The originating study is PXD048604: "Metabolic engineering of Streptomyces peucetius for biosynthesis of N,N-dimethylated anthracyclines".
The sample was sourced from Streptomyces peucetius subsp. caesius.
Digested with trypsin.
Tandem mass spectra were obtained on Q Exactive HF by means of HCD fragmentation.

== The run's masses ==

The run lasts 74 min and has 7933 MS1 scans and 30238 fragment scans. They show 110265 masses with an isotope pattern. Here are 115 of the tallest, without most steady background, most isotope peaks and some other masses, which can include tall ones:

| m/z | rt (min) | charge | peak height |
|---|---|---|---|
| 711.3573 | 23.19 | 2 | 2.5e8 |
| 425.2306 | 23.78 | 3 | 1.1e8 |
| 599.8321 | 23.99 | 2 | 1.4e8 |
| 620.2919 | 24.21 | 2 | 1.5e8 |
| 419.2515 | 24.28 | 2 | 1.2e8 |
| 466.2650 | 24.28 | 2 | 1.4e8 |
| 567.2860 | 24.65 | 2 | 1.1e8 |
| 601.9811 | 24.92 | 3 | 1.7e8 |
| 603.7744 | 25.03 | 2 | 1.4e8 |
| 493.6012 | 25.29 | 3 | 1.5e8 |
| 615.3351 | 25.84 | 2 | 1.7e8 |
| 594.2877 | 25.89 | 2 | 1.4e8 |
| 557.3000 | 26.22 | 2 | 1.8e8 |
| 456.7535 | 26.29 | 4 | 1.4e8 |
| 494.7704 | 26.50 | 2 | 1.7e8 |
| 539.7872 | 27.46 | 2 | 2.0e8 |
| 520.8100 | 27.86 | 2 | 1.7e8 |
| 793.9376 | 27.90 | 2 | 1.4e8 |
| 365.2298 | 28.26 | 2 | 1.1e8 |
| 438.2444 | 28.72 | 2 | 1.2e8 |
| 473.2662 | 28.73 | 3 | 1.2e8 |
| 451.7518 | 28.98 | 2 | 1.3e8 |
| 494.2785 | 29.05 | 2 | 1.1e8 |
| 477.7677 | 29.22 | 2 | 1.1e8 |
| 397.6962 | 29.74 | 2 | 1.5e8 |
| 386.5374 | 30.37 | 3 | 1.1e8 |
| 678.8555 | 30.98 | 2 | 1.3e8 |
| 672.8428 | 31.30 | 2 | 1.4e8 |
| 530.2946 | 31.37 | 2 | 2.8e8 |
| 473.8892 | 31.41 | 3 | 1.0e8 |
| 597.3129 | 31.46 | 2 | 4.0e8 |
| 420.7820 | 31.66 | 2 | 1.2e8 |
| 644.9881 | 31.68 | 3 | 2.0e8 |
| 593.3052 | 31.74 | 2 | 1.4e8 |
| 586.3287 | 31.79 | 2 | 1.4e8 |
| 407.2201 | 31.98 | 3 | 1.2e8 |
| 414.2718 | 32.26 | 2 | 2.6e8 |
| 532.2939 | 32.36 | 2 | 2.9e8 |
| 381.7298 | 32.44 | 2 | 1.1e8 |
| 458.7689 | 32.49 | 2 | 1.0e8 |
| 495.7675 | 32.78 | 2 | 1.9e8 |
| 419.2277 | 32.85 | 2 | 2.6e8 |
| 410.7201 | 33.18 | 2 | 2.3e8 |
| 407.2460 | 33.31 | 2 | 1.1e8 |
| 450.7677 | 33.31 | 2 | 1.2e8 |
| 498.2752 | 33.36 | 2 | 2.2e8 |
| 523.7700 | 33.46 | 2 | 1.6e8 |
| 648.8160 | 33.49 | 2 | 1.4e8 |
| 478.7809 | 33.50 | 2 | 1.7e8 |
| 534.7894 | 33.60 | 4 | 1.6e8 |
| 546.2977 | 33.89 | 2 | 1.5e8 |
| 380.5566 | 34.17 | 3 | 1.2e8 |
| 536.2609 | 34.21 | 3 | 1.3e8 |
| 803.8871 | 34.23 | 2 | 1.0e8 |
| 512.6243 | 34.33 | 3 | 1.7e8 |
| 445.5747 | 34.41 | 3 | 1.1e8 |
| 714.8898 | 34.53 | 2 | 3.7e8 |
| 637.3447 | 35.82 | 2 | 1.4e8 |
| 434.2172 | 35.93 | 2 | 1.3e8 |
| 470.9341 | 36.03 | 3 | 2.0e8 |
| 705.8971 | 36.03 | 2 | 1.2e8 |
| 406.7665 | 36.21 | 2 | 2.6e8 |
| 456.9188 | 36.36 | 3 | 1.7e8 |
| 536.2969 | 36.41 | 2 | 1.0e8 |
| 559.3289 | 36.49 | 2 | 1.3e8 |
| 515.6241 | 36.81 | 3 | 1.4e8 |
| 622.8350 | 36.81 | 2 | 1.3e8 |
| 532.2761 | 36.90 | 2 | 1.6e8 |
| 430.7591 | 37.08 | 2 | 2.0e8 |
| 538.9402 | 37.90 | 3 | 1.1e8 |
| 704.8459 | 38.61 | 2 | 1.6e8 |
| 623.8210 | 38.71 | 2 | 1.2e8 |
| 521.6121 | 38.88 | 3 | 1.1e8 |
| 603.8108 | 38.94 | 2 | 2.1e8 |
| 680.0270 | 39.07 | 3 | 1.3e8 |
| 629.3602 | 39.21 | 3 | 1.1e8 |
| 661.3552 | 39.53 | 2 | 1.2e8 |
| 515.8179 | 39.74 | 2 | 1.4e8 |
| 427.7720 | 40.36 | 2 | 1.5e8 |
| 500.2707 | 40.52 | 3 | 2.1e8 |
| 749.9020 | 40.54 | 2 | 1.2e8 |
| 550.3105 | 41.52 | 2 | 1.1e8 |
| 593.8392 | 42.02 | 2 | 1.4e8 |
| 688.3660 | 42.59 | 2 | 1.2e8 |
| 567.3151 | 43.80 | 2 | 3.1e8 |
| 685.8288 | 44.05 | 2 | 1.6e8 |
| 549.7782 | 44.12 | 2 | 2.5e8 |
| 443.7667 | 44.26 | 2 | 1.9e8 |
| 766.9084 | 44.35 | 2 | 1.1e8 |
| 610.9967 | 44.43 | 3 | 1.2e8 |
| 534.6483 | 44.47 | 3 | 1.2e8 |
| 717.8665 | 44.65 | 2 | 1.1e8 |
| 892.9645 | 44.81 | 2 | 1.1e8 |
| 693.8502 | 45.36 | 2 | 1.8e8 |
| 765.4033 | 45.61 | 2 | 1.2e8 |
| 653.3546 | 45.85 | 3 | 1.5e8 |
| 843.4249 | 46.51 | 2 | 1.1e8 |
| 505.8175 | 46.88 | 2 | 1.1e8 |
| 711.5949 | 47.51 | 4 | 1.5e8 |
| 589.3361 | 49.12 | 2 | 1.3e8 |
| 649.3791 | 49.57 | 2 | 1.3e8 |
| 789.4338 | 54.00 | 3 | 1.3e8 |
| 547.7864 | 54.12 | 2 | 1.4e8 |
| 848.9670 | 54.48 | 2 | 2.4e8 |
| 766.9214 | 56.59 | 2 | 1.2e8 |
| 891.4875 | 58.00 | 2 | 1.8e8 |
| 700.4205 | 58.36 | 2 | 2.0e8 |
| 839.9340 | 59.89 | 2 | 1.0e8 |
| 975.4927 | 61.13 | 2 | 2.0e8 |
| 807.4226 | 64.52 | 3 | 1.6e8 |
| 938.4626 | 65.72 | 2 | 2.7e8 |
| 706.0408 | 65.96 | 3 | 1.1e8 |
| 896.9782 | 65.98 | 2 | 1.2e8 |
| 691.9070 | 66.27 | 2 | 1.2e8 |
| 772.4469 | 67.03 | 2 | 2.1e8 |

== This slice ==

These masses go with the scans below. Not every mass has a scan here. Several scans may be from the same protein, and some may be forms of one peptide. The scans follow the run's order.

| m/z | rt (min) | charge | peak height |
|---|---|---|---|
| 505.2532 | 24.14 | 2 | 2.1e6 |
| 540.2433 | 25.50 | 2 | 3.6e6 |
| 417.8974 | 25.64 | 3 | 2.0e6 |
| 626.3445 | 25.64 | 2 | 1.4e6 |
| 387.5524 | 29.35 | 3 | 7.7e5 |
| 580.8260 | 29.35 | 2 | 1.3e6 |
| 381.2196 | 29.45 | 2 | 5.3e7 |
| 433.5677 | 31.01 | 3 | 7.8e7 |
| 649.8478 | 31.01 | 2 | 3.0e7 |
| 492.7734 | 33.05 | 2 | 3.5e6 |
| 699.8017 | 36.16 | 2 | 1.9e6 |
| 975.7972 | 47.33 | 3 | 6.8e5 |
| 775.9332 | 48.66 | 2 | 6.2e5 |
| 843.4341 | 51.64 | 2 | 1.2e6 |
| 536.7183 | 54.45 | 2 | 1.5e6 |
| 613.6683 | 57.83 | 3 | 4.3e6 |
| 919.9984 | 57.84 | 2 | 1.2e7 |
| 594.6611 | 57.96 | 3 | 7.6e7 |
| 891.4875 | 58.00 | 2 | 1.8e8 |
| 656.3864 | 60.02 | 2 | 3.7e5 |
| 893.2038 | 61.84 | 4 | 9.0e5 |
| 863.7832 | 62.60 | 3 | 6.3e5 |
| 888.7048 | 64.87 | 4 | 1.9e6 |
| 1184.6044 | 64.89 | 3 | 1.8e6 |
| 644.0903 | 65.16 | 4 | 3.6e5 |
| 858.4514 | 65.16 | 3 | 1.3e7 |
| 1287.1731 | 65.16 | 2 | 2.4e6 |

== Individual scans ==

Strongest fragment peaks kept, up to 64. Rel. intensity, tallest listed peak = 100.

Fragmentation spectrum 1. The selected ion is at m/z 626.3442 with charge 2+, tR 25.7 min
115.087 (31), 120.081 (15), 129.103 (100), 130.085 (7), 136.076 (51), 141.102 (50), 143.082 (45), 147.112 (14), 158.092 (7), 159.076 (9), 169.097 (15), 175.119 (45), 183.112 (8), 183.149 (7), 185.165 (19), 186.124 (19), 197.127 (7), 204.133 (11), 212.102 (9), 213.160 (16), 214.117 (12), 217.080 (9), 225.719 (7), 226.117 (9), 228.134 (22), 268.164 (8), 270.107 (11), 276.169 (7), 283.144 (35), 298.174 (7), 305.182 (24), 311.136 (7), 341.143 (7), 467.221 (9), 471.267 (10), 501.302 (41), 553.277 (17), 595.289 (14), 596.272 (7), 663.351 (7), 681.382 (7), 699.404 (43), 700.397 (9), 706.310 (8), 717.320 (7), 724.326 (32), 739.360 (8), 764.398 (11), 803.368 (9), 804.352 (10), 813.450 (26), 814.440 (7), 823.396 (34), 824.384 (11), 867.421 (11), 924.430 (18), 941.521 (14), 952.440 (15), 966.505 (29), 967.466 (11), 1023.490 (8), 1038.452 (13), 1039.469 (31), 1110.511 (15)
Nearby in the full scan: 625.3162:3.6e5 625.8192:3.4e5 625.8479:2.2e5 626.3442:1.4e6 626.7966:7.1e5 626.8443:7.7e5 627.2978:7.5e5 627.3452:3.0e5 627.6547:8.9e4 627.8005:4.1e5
Peptide matches:
1. YFKNPTPVTGK (0.99)
Fragment annotation: 120.081 (Imm-F), 129.103 (y1-H2O), 130.085 (y1-NH3), 136.076 (Imm-Y), 147.112 (y1), 186.124 (y2-H2O), 204.133 (y2), 283.144 (a2), 298.174 (TPV internal), 305.182 (y3), 311.136 (b2), 471.267 (y9^2), 501.302 (y5), 553.277 (b4), 681.382 (y7-H2O), 699.404 (y7), 813.450 (y8)

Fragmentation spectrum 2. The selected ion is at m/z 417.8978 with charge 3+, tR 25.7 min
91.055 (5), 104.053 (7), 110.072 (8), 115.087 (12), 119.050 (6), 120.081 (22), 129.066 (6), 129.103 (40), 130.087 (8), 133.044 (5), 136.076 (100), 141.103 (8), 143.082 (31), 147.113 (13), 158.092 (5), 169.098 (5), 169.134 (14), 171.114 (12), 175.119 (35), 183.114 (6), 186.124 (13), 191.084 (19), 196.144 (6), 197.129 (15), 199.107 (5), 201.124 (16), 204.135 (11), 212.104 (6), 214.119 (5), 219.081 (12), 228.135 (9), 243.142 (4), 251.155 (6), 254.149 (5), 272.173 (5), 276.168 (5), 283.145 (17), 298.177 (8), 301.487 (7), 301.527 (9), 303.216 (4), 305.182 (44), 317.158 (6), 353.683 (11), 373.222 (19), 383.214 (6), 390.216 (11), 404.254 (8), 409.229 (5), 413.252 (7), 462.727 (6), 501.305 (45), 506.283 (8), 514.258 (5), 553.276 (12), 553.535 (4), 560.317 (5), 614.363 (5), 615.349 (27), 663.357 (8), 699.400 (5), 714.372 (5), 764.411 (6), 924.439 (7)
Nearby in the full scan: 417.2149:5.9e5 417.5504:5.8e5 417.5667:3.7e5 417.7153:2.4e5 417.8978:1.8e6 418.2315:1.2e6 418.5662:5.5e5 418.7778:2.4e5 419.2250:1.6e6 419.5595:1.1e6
Same neutral mass as scan 1, in a different charge state and at about the same time. Recurring here: that scan's b4, y1, y2, y3, y5 and y7.
Peptide matches:
1. YFKNPTPVTGK (0.99)
Fragment annotation: 120.081 (Imm-F), 129.103 (y1-H2O), 130.087 (y1-NH3), 136.076 (Imm-Y), 147.113 (y1), 186.124 (y2-H2O), 204.135 (y2), 251.155 (y5^2), 283.145 (a2), 298.177 (TPV internal), 305.182 (y3), 317.158 (b5-NH3^2), 390.216 (FKN internal), 404.254 (y4), 501.305 (y5), 553.276 (b4), 699.400 (y7)

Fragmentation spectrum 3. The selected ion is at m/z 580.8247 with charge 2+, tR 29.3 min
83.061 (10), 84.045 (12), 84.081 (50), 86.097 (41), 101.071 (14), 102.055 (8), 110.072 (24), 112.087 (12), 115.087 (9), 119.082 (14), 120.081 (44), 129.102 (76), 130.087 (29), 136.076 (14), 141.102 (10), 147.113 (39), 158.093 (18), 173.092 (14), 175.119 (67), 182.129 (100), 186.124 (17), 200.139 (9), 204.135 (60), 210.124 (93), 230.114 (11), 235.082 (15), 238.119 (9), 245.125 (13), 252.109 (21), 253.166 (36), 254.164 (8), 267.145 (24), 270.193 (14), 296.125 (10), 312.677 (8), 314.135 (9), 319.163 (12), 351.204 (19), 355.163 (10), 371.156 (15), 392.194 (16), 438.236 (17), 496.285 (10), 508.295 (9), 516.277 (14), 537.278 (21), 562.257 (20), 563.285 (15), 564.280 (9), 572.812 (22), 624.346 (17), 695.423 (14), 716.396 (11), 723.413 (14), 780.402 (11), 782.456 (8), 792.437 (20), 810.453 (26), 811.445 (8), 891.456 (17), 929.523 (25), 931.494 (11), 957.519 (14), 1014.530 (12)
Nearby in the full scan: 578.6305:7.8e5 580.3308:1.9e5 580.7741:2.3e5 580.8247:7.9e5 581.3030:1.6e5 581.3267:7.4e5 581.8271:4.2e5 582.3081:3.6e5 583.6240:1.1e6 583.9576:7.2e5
Peptide matches:
1. LRPEQVSFGK (0.99)
Source protein: Acyl-CoA dehydrogenase family protein (OGH68_07505, A0ABY6I2X1)
Fragment annotation: 84.045 (Imm-E-H2O), 84.081 (Imm-K-NH3), 86.097 (Imm-L/I), 101.071 (Imm-Q), 102.055 (Imm-E), 112.087 (Imm-R-NH3), 120.081 (Imm-F), 129.102 (y1-H2O), 130.087 (y1-NH3), 147.113 (y1), 186.124 (y2-H2O), 204.135 (y2), 253.166 (b2-NH3), 270.193 (b2), 312.677 (b5^2), 351.204 (y3), 355.163 (PEQ internal), 438.236 (y4), 496.285 (b4), 624.346 (b5), 695.423 (a6), 723.413 (b6), 782.456 (a7), 792.437 (b7-H2O), 810.453 (b7), 891.456 (y8), 929.523 (a8), 957.519 (b8), 1014.530 (b9)

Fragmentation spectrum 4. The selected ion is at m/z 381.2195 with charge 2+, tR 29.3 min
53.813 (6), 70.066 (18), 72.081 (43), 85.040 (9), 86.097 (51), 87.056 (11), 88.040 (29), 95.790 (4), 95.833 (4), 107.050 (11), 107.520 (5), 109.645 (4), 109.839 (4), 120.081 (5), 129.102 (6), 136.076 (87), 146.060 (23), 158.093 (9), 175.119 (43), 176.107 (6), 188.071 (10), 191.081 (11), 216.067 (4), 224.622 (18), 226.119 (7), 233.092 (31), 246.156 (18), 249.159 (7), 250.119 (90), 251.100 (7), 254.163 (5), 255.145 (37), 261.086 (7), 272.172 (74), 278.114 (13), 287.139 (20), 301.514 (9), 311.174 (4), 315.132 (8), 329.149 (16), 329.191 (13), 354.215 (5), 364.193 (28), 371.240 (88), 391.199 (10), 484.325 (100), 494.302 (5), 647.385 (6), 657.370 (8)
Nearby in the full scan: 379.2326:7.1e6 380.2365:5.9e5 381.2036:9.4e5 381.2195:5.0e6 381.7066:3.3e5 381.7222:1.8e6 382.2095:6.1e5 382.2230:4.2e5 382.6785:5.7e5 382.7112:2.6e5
Peptide matches: unidentified

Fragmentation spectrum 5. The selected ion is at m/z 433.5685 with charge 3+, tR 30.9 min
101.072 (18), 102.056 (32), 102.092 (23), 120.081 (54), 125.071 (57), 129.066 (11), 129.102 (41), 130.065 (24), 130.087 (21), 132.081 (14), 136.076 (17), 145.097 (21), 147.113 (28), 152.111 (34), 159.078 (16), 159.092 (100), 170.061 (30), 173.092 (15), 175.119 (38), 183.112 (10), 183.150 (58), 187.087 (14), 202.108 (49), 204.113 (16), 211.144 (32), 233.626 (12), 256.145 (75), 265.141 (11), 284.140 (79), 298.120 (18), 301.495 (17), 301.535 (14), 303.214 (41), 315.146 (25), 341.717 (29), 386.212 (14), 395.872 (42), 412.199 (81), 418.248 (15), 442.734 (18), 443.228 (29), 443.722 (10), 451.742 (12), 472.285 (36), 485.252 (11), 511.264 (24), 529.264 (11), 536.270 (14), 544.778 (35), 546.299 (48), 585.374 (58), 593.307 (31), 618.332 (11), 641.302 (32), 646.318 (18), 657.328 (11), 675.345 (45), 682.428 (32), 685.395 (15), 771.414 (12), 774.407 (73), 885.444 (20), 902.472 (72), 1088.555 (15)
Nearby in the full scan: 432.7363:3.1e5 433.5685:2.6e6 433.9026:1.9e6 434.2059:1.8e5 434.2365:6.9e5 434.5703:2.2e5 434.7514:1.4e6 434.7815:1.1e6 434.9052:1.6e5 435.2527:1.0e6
Peptide matches:
1. IPWQVEQDRK (0.99)
Fragment annotation: 101.072 (Imm-Q), 102.056 (Imm-E), 129.102 (y1-H2O), 130.087 (y1-NH3), 147.113 (y1), 152.111 (y2^2), 159.092 (Imm-W), 183.150 (a2), 211.144 (b2), 265.141 (y4-NH3^2), 301.495 (y7^3), 303.214 (y2), 395.872 (y9^3), 412.199 (PWQ internal), 442.734 (y7-H2O^2), 443.228 (y7-NH3^2), 451.742 (y7^2), 511.264 (PWQV internal), 536.270 (y8-NH3^2), 544.778 (y8^2), 546.299 (y4), 593.307 (y9^2), 657.328 (y5-H2O), 675.345 (y5), 774.407 (y6), 885.444 (y7-NH3), 902.472 (y7), 1088.555 (y8)

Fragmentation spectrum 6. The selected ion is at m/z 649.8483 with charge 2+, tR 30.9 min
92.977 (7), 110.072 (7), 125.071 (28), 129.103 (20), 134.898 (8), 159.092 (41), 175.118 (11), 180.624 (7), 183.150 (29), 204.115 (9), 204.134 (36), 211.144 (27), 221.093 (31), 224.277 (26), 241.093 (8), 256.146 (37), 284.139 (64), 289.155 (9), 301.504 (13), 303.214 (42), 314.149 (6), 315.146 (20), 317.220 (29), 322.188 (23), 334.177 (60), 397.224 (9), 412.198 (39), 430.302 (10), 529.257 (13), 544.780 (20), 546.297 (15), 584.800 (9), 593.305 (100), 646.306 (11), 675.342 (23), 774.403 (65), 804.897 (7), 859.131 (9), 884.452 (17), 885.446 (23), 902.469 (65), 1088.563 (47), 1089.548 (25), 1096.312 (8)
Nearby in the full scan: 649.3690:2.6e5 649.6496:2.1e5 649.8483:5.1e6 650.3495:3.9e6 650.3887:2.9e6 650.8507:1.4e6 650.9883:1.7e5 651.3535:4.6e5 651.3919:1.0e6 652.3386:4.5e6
The same neutral mass as scan 5, in a different charge state and at about the same time. Shared peaks include scan 5's b2, y2, y4, y5, y7, y8^2 and y9^2.
Peptide matches:
1. IPWQVEQDRK (0.99)
Fragment annotation: 129.103 (y1-H2O), 159.092 (Imm-W), 183.150 (a2), 211.144 (b2), 256.146 (PW-CO internal), 284.139 (PW internal), 303.214 (y2), 315.146 (WQ internal), 397.224 (b3), 412.198 (PWQ internal), 544.780 (y8^2), 546.297 (y4), 593.305 (y9^2), 675.342 (y5), 884.452 (y7-H2O), 885.446 (y7-NH3), 902.469 (y7)

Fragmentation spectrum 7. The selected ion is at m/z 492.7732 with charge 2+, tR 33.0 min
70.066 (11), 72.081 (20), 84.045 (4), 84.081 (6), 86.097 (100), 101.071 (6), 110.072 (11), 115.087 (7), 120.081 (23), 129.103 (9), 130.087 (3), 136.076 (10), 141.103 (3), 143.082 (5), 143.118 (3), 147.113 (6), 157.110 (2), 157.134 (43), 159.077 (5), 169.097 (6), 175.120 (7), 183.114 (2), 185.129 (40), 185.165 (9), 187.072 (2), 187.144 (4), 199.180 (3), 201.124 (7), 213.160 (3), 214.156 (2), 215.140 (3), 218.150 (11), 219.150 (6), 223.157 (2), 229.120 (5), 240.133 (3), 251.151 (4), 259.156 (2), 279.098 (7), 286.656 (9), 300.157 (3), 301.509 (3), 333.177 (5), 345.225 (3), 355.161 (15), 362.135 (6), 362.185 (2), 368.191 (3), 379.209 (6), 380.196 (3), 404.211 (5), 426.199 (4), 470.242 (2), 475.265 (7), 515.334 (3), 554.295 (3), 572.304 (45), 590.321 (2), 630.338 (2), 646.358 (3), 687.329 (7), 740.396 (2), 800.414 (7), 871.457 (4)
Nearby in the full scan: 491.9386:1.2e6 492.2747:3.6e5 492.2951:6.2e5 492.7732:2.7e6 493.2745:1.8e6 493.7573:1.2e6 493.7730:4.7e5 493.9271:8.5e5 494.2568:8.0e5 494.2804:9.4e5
Peptide matches:
1. LALDPAADAK (0.99)
Fragment annotation: 70.066 (Imm-P), 84.081 (Imm-K-NH3), 86.097 (Imm-L/I), 115.087 (AA-CO internal), 129.103 (y1-H2O), 130.087 (y1-NH3), 141.103 (PA-CO internal), 143.082 (AA internal), 147.113 (y1), 157.134 (a2), 159.077 (AD-CO internal), 169.097 (PA internal), 185.129 (b2), 187.072 (AD internal), 201.124 (y2-NH3), 218.150 (y2), 229.120 (LD internal), 240.133 (PAA internal), 286.656 (y6^2), 300.157 (ALD internal), 333.177 (y3), 355.161 (DPAA internal), 404.211 (y4), 426.199 (PAADA internal), 554.295 (y6-H2O), 572.304 (y6), 687.329 (y7), 800.414 (y8), 871.457 (y9)

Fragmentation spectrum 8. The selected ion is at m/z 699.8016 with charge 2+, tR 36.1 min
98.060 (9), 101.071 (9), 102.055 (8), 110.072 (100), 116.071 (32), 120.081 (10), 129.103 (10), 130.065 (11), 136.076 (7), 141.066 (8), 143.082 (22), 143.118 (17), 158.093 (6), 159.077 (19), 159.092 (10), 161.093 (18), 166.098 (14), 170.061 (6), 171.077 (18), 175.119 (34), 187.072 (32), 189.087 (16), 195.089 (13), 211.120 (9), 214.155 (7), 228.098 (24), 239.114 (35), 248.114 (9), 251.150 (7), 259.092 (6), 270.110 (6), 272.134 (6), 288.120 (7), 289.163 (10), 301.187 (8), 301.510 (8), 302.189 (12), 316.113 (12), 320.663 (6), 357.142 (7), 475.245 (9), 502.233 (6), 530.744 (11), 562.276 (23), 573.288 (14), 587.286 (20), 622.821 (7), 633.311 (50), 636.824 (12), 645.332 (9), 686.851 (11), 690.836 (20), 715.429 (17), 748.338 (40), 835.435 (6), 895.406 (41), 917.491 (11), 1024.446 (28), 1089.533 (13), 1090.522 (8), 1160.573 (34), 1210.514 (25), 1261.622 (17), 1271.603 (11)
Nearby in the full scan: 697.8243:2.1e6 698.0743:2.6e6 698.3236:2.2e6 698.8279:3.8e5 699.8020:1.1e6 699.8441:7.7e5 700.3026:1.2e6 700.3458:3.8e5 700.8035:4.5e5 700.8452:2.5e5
Peptide matches:
1. STGEEFDASWNR (0.99)
Source protein: Peptidyl-prolyl cis-trans isomerase (OGH68_06845, A0ABY6I2K9)
Fragment annotation: 102.055 (Imm-E), 120.081 (Imm-F), 158.093 (y1-NH3), 159.092 (Imm-W), 161.093 (a2), 171.077 (b2-H2O), 175.119 (y1), 189.087 (b2), 228.098 (b3-H2O), 270.110 (TGE-H2O internal), 272.134 (y2-NH3), 288.120 (TGE internal), 289.163 (y2), 316.113 (GEE internal), 357.142 (b4-H2O), 475.245 (y3), 562.276 (y4), 633.311 (y5), 748.338 (y6), 895.406 (y7), 1024.446 (y8), 1210.514 (y10)

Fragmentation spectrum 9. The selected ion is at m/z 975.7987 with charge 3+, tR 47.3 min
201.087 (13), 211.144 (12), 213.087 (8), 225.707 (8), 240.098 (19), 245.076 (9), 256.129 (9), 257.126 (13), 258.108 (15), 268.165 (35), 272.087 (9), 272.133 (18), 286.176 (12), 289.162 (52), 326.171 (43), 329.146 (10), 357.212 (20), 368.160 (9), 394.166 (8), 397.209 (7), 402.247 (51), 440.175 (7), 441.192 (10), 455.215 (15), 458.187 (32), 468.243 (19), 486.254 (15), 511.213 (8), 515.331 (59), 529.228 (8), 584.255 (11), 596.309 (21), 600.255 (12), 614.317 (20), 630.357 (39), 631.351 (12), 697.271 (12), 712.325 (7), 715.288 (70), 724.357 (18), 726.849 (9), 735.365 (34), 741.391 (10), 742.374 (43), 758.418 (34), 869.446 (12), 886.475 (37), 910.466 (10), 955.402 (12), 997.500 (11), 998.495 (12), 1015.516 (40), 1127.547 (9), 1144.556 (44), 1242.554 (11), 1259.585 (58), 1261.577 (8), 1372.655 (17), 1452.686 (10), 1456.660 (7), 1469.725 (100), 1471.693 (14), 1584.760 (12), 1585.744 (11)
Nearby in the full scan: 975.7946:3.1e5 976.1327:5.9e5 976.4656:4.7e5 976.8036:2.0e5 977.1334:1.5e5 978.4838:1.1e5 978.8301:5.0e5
Peptide matches:
1. ATLAEQQPASSDAADPLDEEQQDLLNR (0.99)
Fragment annotation: 201.087 (AE internal), 211.144 (PL internal), 213.087 (DP internal), 240.098 (EQ-H2O internal), 245.076 (DE internal), 256.129 (PAS internal), 257.126 (QQ internal), 258.108 (EQ internal), 268.165 (b3-H2O), 272.133 (y2-NH3), 286.176 (b3), 289.162 (y2), 326.171 (DPL internal), 329.146 (AEQ internal), 357.212 (b4), 397.209 (ADPL internal), 402.247 (y3), 455.215 (PLDE internal), 458.187 (PASSD internal), 468.243 (b5-H2O), 486.254 (b5), 515.331 (y4), 529.228 (PASSDA internal), 584.255 (PLDEE internal), 596.309 (b6-H2O), 614.317 (b6), 630.357 (y5), 724.357 (b7-H2O), 726.849 (y12-NH3^2), 735.365 (y12^2), 741.391 (y6-NH3), 742.374 (b7), 758.418 (y6), 869.446 (y7-NH3), 886.475 (y7), 910.466 (b9), 997.500 (b10), 998.495 (y8-NH3), 1015.516 (y8), 1127.547 (y9-NH3), 1144.556 (y9), 1242.554 (y10-NH3), 1259.585 (y10), 1452.686 (y12-NH3), 1456.660 (b15), 1469.725 (y12), 1584.760 (y13)

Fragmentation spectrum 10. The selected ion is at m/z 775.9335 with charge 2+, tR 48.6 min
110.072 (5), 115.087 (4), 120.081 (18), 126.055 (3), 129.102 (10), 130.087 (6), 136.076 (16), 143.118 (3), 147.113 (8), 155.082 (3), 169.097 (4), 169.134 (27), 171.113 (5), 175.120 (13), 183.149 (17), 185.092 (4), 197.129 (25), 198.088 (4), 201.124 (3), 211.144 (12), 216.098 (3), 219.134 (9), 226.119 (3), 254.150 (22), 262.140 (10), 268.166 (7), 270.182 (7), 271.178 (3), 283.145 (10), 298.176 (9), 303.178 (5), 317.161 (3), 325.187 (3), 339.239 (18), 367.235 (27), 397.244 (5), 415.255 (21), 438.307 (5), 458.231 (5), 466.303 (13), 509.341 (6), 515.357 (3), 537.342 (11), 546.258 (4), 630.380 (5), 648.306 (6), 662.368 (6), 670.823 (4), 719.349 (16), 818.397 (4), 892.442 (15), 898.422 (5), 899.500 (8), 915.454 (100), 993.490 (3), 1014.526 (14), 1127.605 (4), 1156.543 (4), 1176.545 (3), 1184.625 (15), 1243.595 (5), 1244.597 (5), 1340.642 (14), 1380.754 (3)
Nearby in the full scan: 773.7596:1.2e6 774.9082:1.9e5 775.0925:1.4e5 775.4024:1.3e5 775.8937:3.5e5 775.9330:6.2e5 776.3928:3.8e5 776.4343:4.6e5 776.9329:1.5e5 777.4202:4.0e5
Peptide matches:
1. VAPVGLVPGLSEEQR (0.99)
Source protein: ADP-ribosylglycohydrolase family protein (OGH68_07615, A0ABY6I306)
Fragment annotation: 143.118 (a2), 171.113 (b2), 175.120 (y1), 254.150 (PVG internal), 268.166 (b3), 270.182 (VGL internal), 303.178 (y2), 325.187 (APVG internal), 339.239 (a4), 367.235 (b4), 458.231 (y8^2), 466.303 (PVGLV internal), 537.342 (b6), 818.397 (y7), 898.422 (y8-NH3), 915.454 (y8), 1014.526 (y9), 1127.605 (y10), 1184.625 (y11), 1380.754 (y13)

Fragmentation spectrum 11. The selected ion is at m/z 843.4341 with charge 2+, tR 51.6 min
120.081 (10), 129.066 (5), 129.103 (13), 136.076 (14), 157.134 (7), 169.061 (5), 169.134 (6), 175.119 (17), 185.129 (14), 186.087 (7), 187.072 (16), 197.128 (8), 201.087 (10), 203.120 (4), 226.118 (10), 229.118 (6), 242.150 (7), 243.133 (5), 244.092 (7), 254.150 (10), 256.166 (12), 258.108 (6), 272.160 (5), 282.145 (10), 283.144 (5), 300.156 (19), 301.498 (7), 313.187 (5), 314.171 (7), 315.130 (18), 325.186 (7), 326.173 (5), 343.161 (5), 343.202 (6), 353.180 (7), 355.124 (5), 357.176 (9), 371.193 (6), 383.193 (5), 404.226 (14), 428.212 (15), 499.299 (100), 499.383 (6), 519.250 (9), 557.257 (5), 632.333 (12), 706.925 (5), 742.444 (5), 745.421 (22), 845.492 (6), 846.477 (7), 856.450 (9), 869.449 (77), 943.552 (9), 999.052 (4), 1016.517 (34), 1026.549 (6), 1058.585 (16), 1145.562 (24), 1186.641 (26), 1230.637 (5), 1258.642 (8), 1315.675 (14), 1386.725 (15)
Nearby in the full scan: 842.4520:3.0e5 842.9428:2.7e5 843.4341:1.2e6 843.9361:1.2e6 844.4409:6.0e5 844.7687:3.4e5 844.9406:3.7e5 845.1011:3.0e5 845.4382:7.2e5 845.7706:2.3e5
Peptide matches:
1. GAIDALEFPGTDPQVR (0.99)
Fragment annotation: 120.081 (Imm-F), 129.066 (b2), 175.119 (y1), 242.150 (b3), 314.171 (ALE internal), 325.186 (PQV internal), 357.176 (b4), 428.212 (b5), 499.299 (y4), 869.449 (y8), 1016.517 (y9), 1145.562 (y10), 1258.642 (y11)
Probably co-isolated: EGIAEGADVVLIDTAGR [z=2] - 187.072 (b2), 300.156 (b3), 371.193 (b4), 404.226 (y4), 519.250 (y5), 557.257 (b6), 632.333 (y6), 745.421 (y7), 943.552 (y9), 1058.585 (y10), 1186.641 (y12), 1386.725 (y14)

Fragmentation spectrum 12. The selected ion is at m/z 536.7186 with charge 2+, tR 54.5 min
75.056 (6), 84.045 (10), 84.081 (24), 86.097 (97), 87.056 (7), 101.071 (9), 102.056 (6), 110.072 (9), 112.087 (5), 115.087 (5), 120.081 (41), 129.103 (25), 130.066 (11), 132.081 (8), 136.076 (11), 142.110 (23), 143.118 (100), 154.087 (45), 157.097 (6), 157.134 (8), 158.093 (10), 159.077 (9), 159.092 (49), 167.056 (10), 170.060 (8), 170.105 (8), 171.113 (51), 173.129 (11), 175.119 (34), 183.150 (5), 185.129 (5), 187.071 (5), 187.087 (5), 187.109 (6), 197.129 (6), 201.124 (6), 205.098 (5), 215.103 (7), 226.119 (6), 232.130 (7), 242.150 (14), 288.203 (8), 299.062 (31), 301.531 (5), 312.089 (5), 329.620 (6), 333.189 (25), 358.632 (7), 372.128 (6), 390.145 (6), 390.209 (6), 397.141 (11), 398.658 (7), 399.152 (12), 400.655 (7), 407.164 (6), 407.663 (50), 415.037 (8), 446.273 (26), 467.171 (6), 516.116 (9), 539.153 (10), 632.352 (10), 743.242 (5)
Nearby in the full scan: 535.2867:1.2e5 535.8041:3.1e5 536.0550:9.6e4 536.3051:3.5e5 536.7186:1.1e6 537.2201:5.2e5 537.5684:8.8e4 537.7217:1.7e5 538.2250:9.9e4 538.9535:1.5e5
Peptide matches: unidentified

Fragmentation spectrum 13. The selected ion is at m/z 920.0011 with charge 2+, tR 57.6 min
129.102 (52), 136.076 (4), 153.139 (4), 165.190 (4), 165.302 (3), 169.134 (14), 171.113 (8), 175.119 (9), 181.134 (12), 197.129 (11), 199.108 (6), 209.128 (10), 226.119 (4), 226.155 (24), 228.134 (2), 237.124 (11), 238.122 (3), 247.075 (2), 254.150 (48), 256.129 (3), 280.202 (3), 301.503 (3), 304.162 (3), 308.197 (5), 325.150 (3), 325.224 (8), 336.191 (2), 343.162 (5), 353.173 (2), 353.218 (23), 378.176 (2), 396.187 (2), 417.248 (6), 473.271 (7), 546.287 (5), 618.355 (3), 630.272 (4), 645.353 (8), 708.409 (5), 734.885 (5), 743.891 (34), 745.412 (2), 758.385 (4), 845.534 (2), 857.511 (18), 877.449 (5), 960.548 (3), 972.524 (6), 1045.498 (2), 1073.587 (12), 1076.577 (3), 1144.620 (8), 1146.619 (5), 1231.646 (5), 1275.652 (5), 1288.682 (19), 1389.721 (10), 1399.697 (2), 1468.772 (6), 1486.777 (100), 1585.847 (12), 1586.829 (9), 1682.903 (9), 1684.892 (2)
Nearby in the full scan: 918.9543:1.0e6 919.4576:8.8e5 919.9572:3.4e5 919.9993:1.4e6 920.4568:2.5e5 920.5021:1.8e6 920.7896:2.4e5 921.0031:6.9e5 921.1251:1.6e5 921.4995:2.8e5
Peptide matches:
1. (cam)-VPVPTGSATDLVVELER (0.80)
Fragment annotation: 129.102 (a1), 169.134 (PV-CO internal), 171.113 (PT-CO internal), 175.119 (y1), 197.129 (PV internal), 199.108 (PT internal), 226.155 (a2), 254.150 (b2), 256.129 (PTG internal), 304.162 (y2), 325.224 (a3), 343.162 (PTGS internal), 353.218 (b3), 417.248 (y3), 546.287 (y4), 645.353 (y5), 734.885 (y14-H2O^2), 743.891 (y14^2), 857.511 (y7), 1073.587 (y9), 1144.620 (y10), 1231.646 (y11), 1288.682 (y12), 1389.721 (y13), 1468.772 (y14-H2O), 1486.777 (y14), 1585.847 (y15), 1682.903 (y16)

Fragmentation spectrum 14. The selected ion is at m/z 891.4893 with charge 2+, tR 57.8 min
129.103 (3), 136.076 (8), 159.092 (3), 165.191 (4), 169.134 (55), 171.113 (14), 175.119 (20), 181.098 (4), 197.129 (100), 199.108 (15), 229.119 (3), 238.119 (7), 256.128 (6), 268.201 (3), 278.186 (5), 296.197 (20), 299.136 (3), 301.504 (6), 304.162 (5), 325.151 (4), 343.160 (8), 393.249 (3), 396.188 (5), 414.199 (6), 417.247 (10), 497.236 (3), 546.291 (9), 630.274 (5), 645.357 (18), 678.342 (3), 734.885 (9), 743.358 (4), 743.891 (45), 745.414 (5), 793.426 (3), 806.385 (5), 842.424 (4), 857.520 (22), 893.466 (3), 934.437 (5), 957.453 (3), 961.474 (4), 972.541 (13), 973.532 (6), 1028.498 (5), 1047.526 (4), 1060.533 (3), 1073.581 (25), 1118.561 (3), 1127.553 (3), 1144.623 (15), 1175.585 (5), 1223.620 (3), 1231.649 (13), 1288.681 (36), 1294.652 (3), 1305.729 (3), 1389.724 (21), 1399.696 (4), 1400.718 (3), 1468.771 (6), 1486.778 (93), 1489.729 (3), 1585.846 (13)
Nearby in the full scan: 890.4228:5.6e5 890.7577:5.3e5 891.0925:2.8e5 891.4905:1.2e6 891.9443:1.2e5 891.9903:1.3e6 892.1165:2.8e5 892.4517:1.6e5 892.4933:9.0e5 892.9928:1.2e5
Peptide matches:
1. VPVPTGSATDLVVELER (0.99)
Fragment annotation: 169.134 (a2), 171.113 (PT-CO internal), 175.119 (y1), 181.098 (PT-H2O internal), 197.129 (b2), 199.108 (PT internal), 229.119 (DL internal), 238.119 (PTG-H2O internal), 256.128 (PTG internal), 268.201 (a3), 278.186 (b3-H2O), 296.197 (b3), 304.162 (y2), 343.160 (PTGS internal), 393.249 (b4), 414.199 (PTGSA internal), 417.247 (y3), 546.291 (y4), 645.357 (y5), 734.885 (y14-H2O^2), 743.891 (y14^2), 793.426 (y15^2), 972.541 (y8), 1073.581 (y9), 1144.623 (y10), 1231.649 (y11), 1288.681 (y12), 1389.724 (y13), 1468.771 (y14-H2O), 1486.778 (y14), 1585.846 (y15)

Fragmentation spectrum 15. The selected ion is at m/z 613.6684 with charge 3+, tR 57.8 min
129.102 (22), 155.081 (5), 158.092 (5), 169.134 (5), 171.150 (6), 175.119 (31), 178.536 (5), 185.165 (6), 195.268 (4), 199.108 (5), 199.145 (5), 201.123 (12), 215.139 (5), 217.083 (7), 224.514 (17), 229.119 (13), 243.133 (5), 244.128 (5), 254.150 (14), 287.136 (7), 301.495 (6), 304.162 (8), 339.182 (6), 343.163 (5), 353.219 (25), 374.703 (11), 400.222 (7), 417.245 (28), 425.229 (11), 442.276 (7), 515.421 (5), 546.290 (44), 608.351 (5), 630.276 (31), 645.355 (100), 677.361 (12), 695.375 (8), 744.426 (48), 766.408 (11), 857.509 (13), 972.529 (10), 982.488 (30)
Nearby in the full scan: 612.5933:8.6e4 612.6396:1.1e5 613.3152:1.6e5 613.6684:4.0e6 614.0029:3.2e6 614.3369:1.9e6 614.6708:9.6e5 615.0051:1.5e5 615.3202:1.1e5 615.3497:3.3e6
Relative to scan 14, this peptide measures about 57.02 Da heavier. Recurring here: that scan's y1, y2, y3, y4, y5 and y8. Moved by the same mass: scan 14's b2 to 254.150, b3 to 353.219.
Peptide matches:
1. (cam)-VPVPTGSATDLVVELER (0.70)
Fragment annotation: 129.102 (a1), 158.092 (y1-NH3), 171.150 (VV-CO internal), 175.119 (y1), 199.108 (PT internal), 199.145 (VV internal), 201.123 (DL-CO internal), 215.139 (EL-CO internal), 217.083 (TD internal), 229.119 (DL internal), 243.133 (EL internal), 254.150 (b2), 287.136 (y2-NH3), 304.162 (y2), 343.163 (PTGS internal), 353.219 (b3), 400.222 (y3-NH3), 417.245 (y3), 546.290 (y4), 645.355 (y5), 677.361 (b7-H2O), 695.375 (b7), 744.426 (y6), 766.408 (b8), 857.509 (y7), 972.529 (y8), 982.488 (b10)

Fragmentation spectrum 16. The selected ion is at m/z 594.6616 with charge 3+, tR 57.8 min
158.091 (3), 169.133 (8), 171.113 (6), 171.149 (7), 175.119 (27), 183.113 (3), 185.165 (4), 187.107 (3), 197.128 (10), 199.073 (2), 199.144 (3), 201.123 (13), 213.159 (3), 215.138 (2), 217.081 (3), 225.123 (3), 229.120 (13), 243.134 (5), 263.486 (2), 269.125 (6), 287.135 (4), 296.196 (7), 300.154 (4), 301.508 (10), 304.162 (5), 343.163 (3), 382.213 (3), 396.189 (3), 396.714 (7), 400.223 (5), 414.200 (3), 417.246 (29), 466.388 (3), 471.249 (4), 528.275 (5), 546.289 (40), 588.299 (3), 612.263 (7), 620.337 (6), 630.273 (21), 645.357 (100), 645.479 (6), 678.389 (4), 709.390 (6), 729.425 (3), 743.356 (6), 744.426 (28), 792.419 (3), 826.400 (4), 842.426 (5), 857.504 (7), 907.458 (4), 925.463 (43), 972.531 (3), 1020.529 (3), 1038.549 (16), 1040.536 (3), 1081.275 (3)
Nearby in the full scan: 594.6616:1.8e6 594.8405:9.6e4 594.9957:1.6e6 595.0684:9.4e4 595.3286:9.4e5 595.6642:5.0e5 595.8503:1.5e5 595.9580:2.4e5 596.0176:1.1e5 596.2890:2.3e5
The same neutral mass as scan 14, at another charge and at about the same time. The peaks in common include scan 14's b2, b3, y1, y2, y3, y4, y5 and y8.
Peptide matches:
1. VPVPTGSATDLVVELER (0.99)
Fragment annotation: 158.091 (y1-NH3), 169.133 (a2), 171.149 (VV-CO internal), 175.119 (y1), 185.165 (LV-CO internal), 197.128 (b2), 199.073 (TD-H2O internal), 199.144 (VV internal), 201.123 (DL-CO internal), 213.159 (LV internal), 215.138 (EL-CO internal), 217.081 (TD internal), 225.123 (EL-H2O internal), 229.120 (DL internal), 243.134 (EL internal), 287.135 (y2-NH3), 296.196 (b3), 304.162 (y2), 343.163 (PTGS internal), 400.223 (y3-NH3), 414.200 (PTGSA internal), 417.246 (y3), 471.249 (VELE internal), 528.275 (y4-H2O), 546.289 (y4), 620.337 (b7-H2O), 645.357 (y5), 709.390 (b8), 744.426 (y6), 792.419 (b9-H2O), 857.504 (y7), 907.458 (b10-H2O), 925.463 (b10), 972.531 (y8), 1020.529 (b11-H2O), 1038.549 (b11)

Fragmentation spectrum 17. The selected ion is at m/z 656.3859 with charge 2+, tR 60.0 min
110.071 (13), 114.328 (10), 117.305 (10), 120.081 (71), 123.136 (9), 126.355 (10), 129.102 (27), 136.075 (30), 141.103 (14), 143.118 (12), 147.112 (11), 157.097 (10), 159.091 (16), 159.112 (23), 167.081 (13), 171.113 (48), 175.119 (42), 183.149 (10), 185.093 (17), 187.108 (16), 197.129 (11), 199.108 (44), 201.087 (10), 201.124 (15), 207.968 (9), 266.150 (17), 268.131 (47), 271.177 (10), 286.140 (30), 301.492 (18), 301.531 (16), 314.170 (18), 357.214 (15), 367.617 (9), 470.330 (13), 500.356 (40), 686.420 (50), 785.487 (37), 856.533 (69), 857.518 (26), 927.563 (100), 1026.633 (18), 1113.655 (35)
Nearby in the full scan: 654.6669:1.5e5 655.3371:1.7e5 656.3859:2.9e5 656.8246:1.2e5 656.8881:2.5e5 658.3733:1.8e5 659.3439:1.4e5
Peptide matches:
1. TPSVAAVADVLIR (0.99)
Fragment annotation: 157.097 (PS-CO internal), 159.112 (SV-CO internal), 167.081 (PS-H2O internal), 171.113 (a2), 175.119 (y1), 185.093 (PS internal), 187.108 (SV internal), 199.108 (b2), 268.131 (b3-H2O), 271.177 (y2-NH3), 286.140 (b3), 500.356 (y4), 686.420 (y6), 785.487 (y7), 856.533 (y8), 927.563 (y9), 1026.633 (y10), 1113.655 (y11)

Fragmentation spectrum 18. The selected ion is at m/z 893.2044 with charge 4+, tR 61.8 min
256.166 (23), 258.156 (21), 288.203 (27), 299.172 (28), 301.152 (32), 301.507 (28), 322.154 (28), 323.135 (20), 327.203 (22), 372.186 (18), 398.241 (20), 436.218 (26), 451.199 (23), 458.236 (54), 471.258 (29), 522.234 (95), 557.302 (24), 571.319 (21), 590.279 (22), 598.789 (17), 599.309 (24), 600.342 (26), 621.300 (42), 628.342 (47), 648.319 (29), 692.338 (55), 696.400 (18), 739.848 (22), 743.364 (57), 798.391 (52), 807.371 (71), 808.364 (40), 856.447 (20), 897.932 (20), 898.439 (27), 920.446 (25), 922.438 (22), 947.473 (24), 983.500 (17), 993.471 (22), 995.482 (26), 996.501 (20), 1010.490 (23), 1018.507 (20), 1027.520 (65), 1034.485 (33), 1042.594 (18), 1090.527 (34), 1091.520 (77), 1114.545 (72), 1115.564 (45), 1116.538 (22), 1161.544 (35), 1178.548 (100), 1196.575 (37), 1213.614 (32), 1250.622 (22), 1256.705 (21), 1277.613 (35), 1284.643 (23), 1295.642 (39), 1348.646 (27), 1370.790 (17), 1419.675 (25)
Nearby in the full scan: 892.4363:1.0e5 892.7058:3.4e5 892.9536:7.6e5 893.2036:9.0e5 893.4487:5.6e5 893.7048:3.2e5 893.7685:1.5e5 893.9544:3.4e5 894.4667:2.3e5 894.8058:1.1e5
Peptide matches:
1. AATNLQSHATSNVSNVAQVAALAAVSGNLDAVAEM(ox)R picked at isotope +2 (0.99)
Fragment annotation: 256.166 (AAL internal), 258.156 (y2-CH4SO), 299.172 (VAQ internal), 301.152 (SNV internal), 322.154 (y2), 327.203 (AALA internal), 372.186 (SNVA internal), 398.241 (VAQV internal), 451.199 (y3), 458.236 (y4-CH4SO), 471.258 (b5), 522.234 (y4), 557.302 (y5-CH4SO), 571.319 (a6), 590.279 (b12-NH3^2), 598.789 (b12^2), 599.309 (b6), 621.300 (y5), 628.342 (y6-CH4SO), 648.319 (b13^2), 692.338 (y6), 739.848 (b15-H2O^2), 743.364 (y7-CH4SO), 798.391 (b16^2), 807.371 (y7), 856.447 (y8-CH4SO), 897.932 (b18^2), 898.439 (b18^2+i), 920.446 (y8), 947.473 (b19^2), 995.482 (b10), 1018.507 (b21^2), 1027.520 (y21-H2O^2), 1034.485 (y9), 1091.520 (y10), 1114.545 (y11-CH4SO), 1178.548 (y11), 1196.575 (b12), 1213.614 (y12-CH4SO), 1277.613 (y12), 1295.642 (b13), 1348.646 (y13), 1419.675 (y14)

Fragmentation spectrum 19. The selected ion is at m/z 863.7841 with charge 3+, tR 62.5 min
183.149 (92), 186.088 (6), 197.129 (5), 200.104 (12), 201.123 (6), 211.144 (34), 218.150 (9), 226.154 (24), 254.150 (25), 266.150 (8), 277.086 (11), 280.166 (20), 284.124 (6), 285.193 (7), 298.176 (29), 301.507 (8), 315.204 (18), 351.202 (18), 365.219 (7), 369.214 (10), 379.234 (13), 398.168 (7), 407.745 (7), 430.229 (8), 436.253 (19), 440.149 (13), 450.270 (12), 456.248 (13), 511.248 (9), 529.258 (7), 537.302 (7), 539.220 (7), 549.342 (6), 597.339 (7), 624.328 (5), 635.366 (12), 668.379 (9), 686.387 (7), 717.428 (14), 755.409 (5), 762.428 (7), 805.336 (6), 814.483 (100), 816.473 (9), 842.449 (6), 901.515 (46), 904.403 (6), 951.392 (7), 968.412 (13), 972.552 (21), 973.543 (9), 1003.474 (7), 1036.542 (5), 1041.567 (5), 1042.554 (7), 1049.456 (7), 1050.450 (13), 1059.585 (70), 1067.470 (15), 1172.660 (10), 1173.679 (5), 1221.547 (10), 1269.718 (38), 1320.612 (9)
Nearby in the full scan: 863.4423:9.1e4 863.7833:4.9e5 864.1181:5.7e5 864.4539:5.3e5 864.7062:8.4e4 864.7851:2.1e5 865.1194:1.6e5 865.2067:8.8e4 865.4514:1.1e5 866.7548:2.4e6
Peptide matches:
1. ANETIM(ox)EYVPGVPISASPPAIAFAK (0.99)
Fragment annotation: 183.149 (PI-CO internal), 186.088 (b2), 197.129 (VP internal), 201.123 (y2-NH3), 211.144 (PI internal), 218.150 (y2), 254.150 (VPG internal), 266.150 (PPA internal), 277.086 (M(ox)E internal), 280.166 (PIS-H2O internal), 298.176 (PIS internal), 351.202 (PGVP internal), 365.219 (y3), 369.214 (PISA internal), 379.234 (PPAI internal), 398.168 (b4-H2O), 407.745 (y8^2), 436.253 (y4), 440.149 (M(ox)EY internal), 450.270 (PPAIA internal), 456.248 (PISAS internal), 511.248 (b5-H2O), 529.258 (b5), 539.220 (M(ox)EYV internal), 549.342 (y5), 597.339 (PPAIAF internal), 635.366 (y13^2), 717.428 (y7), 805.336 (b7), 814.483 (y8), 842.449 (p-CH4SO^3), 901.515 (y9), 904.403 (b8-CH4SO), 951.392 (b8-NH3), 968.412 (b8), 972.552 (y10), 1003.474 (b9-CH4SO), 1041.567 (y11-H2O), 1042.554 (y11-NH3), 1049.456 (b9-H2O), 1050.450 (b9-NH3), 1059.585 (y11), 1067.470 (b9), 1172.660 (y12), 1221.547 (b11), 1269.718 (y13), 1320.612 (b12)

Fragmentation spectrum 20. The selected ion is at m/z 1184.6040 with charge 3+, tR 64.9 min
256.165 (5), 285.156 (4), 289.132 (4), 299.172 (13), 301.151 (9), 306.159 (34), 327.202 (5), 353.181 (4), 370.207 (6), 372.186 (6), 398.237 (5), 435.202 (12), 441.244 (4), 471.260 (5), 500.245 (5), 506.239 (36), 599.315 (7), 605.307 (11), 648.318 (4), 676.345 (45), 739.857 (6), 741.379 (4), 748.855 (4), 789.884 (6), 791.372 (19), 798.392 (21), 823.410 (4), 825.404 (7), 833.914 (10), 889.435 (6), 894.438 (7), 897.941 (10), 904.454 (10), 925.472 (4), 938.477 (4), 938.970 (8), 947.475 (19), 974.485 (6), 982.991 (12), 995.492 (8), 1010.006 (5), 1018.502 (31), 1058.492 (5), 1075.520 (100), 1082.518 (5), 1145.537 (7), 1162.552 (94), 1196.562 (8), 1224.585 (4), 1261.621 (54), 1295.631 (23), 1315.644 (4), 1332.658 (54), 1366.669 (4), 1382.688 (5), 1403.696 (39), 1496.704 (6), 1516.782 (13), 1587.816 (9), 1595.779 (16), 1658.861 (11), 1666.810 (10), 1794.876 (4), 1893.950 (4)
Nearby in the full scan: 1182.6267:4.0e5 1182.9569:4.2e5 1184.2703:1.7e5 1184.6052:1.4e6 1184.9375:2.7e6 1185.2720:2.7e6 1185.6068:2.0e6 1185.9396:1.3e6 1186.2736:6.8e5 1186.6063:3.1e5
Peptide matches:
1. AATNLQSHATSNVSNVAQVAALAAVSGNLDAVAEMR (0.99)
Fragment annotation: 256.165 (AAL internal), 285.156 (NVA internal), 289.132 (y2-NH3), 299.172 (VAQ internal), 301.151 (SNV internal), 306.159 (y2), 327.202 (AALA internal), 370.207 (AQVA internal), 372.186 (SNVA internal), 398.237 (VAQV internal), 435.202 (y3), 471.260 (b5), 506.239 (y4), 599.315 (b6), 605.307 (y5), 648.318 (b13^2), 676.345 (y6), 739.857 (b15-H2O^2), 748.855 (b15^2), 789.884 (b16-NH3^2), 791.372 (y7), 798.392 (b16^2), 823.410 (b8), 825.404 (b17-NH3^2), 833.914 (b17^2), 889.435 (b18-NH3^2), 894.438 (b9), 897.941 (b18^2), 904.454 (y8), 938.477 (b19-H2O^2), 938.970 (b19-NH3^2), 947.475 (b19^2), 974.485 (b20-NH3^2), 982.991 (b20^2), 995.492 (b10), 1010.006 (b21-NH3^2), 1018.502 (y9), 1058.492 (y10-NH3), 1075.520 (y10), 1082.518 (b11), 1145.537 (y11-NH3), 1162.552 (y11), 1196.562 (b12), 1261.621 (y12), 1295.631 (b13), 1315.644 (y13-NH3), 1332.658 (y13), 1403.696 (y14), 1496.704 (b15), 1516.782 (y15), 1587.816 (y16), 1595.779 (b16), 1658.861 (y17), 1666.810 (b17), 1794.876 (b18), 1893.950 (b19)

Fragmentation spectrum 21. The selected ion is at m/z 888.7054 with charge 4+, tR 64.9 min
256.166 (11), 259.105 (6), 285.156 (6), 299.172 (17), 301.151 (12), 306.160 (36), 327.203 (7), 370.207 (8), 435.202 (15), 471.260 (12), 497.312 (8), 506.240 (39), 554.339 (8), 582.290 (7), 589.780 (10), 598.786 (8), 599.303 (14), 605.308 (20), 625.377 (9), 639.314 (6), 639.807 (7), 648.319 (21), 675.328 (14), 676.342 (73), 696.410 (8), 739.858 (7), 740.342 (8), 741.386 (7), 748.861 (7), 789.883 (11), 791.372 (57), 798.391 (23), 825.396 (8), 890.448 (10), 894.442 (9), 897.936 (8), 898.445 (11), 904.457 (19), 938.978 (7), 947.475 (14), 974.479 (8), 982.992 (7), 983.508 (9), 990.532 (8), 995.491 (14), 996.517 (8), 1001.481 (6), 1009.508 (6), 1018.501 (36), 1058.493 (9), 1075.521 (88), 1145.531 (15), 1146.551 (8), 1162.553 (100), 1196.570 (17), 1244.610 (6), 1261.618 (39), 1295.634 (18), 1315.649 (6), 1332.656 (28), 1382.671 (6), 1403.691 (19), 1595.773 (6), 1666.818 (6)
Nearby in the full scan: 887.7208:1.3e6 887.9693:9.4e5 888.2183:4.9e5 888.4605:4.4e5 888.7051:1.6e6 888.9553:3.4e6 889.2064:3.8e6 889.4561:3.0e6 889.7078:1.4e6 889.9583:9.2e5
Same neutral mass as scan 20, in a different charge state and at about the same time. Recurring here: scan 20's y7, y8, y9, y10, y11, y12, y13 and y14.
Peptide matches:
1. AATNLQSHATSNVSNVAQVAALAAVSGNLDAVAEMR (0.99)
Fragment annotation: 256.166 (AAL internal), 259.105 (SGN internal), 285.156 (NVA internal), 299.172 (VAQ internal), 301.151 (SNV internal), 306.160 (y2), 327.203 (AALA internal), 370.207 (AQVA internal), 435.202 (y3), 471.260 (b5), 506.240 (y4), 582.290 (b6-NH3), 589.780 (b12-H2O^2), 598.786 (b12^2), 605.308 (y5), 639.314 (b13-H2O^2), 639.807 (b13-NH3^2), 648.319 (b13^2), 676.342 (y6), 739.858 (b15-H2O^2), 740.342 (b15-NH3^2), 748.861 (b15^2), 789.883 (b16-NH3^2), 791.372 (y7), 798.391 (b16^2), 825.396 (b17-NH3^2), 894.442 (b9), 897.936 (b18^2), 898.445 (b18^2+i), 904.457 (y8), 947.475 (b19^2), 974.479 (b20-NH3^2), 982.992 (b20^2), 995.491 (b10), 1001.481 (y9-NH3), 1009.508 (b21-H2O^2), 1018.501 (y9), 1058.493 (y10-NH3), 1075.521 (y10), 1145.531 (y11-NH3), 1162.553 (y11), 1196.570 (b12), 1261.618 (y12), 1295.634 (b13), 1332.656 (y13), 1382.671 (b14), 1403.691 (y14), 1595.773 (b16), 1666.818 (b17)

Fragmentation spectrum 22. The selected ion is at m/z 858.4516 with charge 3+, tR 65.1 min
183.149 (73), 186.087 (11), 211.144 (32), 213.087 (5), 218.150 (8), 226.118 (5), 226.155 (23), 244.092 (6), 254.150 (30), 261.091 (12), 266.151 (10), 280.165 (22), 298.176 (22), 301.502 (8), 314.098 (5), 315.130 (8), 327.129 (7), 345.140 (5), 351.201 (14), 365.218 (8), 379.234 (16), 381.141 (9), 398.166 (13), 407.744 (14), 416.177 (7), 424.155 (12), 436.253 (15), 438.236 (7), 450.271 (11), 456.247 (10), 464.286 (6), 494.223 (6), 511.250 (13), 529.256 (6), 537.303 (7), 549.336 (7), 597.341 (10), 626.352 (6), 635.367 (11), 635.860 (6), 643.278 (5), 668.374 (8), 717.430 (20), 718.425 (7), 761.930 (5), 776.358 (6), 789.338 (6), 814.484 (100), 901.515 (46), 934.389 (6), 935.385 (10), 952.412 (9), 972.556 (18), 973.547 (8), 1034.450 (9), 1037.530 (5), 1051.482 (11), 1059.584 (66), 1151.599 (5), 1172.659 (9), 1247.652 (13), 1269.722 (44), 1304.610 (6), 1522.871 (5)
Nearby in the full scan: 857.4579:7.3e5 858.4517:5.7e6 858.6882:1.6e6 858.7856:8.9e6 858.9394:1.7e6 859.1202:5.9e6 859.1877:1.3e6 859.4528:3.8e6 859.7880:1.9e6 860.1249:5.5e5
Relative to scan 19, the neutral mass is about 16.00 Da lighter. Recurring here: that scan's y8, y8^2, y9, y10, y11, y12, y13 and y13^2. Shifted by that mass: that scan's b7 to 789.338, b8 to 952.412, b9 to 1051.482, b12 to 1304.610.
Peptide matches:
1. ANETIMEYVPGVPISASPPAIAFAK (0.99)
Fragment annotation: 183.149 (PI-CO internal), 186.087 (b2), 211.144 (PI internal), 218.150 (y2), 244.092 (NE internal), 254.150 (VPG internal), 261.091 (ME internal), 266.151 (PPA internal), 280.165 (PIS-H2O internal), 298.176 (PIS internal), 315.130 (b3), 327.129 (NET-H2O internal), 345.140 (NET internal), 351.201 (PGVP internal), 365.218 (y3), 379.234 (PPAI internal), 398.166 (b4-H2O), 407.744 (y8^2), 416.177 (b4), 424.155 (MEY internal), 436.253 (y4), 450.271 (PPAIA internal), 456.247 (PISAS internal), 464.286 (PGVPI internal), 511.250 (b5-H2O), 529.256 (b5), 549.336 (y5), 597.341 (PPAIAF internal), 626.352 (y13-H2O^2), 635.367 (y13^2), 643.278 (b6-NH3), 717.430 (y7), 761.930 (y16^2), 789.338 (b7), 814.484 (y8), 901.515 (y9), 934.389 (b8-H2O), 935.385 (b8-NH3), 952.412 (b8), 972.556 (y10), 1034.450 (b9-NH3), 1051.482 (b9), 1059.584 (y11), 1172.659 (y12), 1269.722 (y13), 1304.610 (b12), 1522.871 (y16)

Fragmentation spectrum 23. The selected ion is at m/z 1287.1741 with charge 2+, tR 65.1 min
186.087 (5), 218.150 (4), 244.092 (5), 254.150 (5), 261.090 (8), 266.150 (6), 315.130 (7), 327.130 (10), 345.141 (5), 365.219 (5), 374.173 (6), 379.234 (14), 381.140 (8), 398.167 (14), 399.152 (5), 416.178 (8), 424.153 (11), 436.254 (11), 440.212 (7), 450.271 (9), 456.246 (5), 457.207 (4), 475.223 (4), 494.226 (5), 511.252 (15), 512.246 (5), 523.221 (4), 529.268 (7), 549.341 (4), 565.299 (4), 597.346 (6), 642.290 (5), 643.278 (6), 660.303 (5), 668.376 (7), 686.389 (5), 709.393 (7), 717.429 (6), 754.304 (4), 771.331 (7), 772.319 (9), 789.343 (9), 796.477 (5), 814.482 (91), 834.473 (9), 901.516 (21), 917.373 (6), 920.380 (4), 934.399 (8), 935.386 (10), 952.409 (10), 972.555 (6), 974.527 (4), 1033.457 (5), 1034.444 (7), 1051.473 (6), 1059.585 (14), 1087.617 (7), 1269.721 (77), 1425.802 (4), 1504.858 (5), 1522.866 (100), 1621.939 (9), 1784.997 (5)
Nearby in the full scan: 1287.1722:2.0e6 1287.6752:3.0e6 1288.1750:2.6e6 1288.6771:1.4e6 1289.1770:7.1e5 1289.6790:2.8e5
The same neutral mass as scan 22, in a different charge state and at about the same time. Shared peaks include that scan's y5, y7, y8, y9, y10, y11, y13 and y16.
Peptide matches:
1. ANETIMEYVPGVPISASPPAIAFAK (0.99)
Fragment annotation: 186.087 (b2), 218.150 (y2), 244.092 (NE internal), 254.150 (VPG internal), 261.090 (ME internal), 266.150 (PPA internal), 315.130 (b3), 327.130 (NET-H2O internal), 345.141 (NET internal), 365.219 (y3), 374.173 (IME internal), 379.234 (PPAI internal), 398.167 (b4-H2O), 399.152 (b4-NH3), 416.178 (b4), 424.153 (MEY internal), 436.254 (y4), 450.271 (PPAIA internal), 456.246 (PISAS internal), 475.223 (ETIM internal), 511.252 (b5-H2O), 523.221 (MEYV internal), 549.341 (y5), 642.290 (b6-H2O), 643.278 (b6-NH3), 660.303 (b6), 717.429 (y7), 771.331 (b7-H2O), 772.319 (b7-NH3), 789.343 (b7), 814.482 (y8), 901.516 (y9), 934.399 (b8-H2O), 935.386 (b8-NH3), 952.409 (b8), 972.555 (y10), 1033.457 (b9-H2O), 1034.444 (b9-NH3), 1051.473 (b9), 1059.585 (y11), 1269.721 (y13), 1425.802 (y15), 1504.858 (y16-H2O), 1522.866 (y16), 1621.939 (y17), 1784.997 (y18)

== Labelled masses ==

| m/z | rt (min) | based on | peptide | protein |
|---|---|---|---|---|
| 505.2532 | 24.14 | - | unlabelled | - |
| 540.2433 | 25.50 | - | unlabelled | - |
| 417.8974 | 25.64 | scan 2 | YFKNPTPVTGK | - |
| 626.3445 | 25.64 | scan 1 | YFKNPTPVTGK | - |
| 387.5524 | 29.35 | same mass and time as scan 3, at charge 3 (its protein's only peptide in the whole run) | LRPEQVSFGK | Acyl-CoA dehydrogenase family protein (A0ABY6I2X1) (rests on one peptide) |
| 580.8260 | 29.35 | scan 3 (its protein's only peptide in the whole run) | LRPEQVSFGK | Acyl-CoA dehydrogenase family protein (A0ABY6I2X1) (rests on one peptide) |
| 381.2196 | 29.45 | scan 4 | unlabelled | - |
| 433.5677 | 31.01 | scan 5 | IPWQVEQDRK | - |
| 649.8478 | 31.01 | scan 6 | IPWQVEQDRK | - |
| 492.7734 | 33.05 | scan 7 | LALDPAADAK | - |
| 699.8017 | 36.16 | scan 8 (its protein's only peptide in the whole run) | STGEEFDASWNR | Peptidyl-prolyl cis-trans isomerase (A0ABY6I2K9) (rests on one peptide) |
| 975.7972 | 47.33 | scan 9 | ATLAEQQPASSDAADPLDEEQQDLLNR | - |
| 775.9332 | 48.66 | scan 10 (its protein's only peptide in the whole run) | VAPVGLVPGLSEEQR | ADP-ribosylglycohydrolase family protein (A0ABY6I306) (rests on one peptide) |
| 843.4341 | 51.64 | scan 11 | GAIDALEFPGTDPQVR | - |
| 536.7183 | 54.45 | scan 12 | unlabelled | - |
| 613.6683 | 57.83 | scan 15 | (cam)-VPVPTGSATDLVVELER (uncertain) | - |
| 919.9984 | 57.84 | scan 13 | (cam)-VPVPTGSATDLVVELER (uncertain) | - |
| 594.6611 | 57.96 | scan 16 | VPVPTGSATDLVVELER | - |
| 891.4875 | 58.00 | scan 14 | VPVPTGSATDLVVELER | - |
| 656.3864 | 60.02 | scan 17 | TPSVAAVADVLIR | - |
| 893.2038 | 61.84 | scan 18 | AATNLQSHATSNVSNVAQVAALAAVSGNLDAVAEM(ox)R picked at isotope +2 | - |
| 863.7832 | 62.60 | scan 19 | ANETIM(ox)EYVPGVPISASPPAIAFAK | - |
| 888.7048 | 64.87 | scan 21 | AATNLQSHATSNVSNVAQVAALAAVSGNLDAVAEMR | - |
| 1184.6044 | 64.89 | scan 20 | AATNLQSHATSNVSNVAQVAALAAVSGNLDAVAEMR | - |
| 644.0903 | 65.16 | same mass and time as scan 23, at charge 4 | ANETIMEYVPGVPISASPPAIAFAK | - |
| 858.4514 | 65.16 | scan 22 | ANETIMEYVPGVPISASPPAIAFAK | - |
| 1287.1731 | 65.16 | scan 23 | ANETIMEYVPGVPISASPPAIAFAK | - |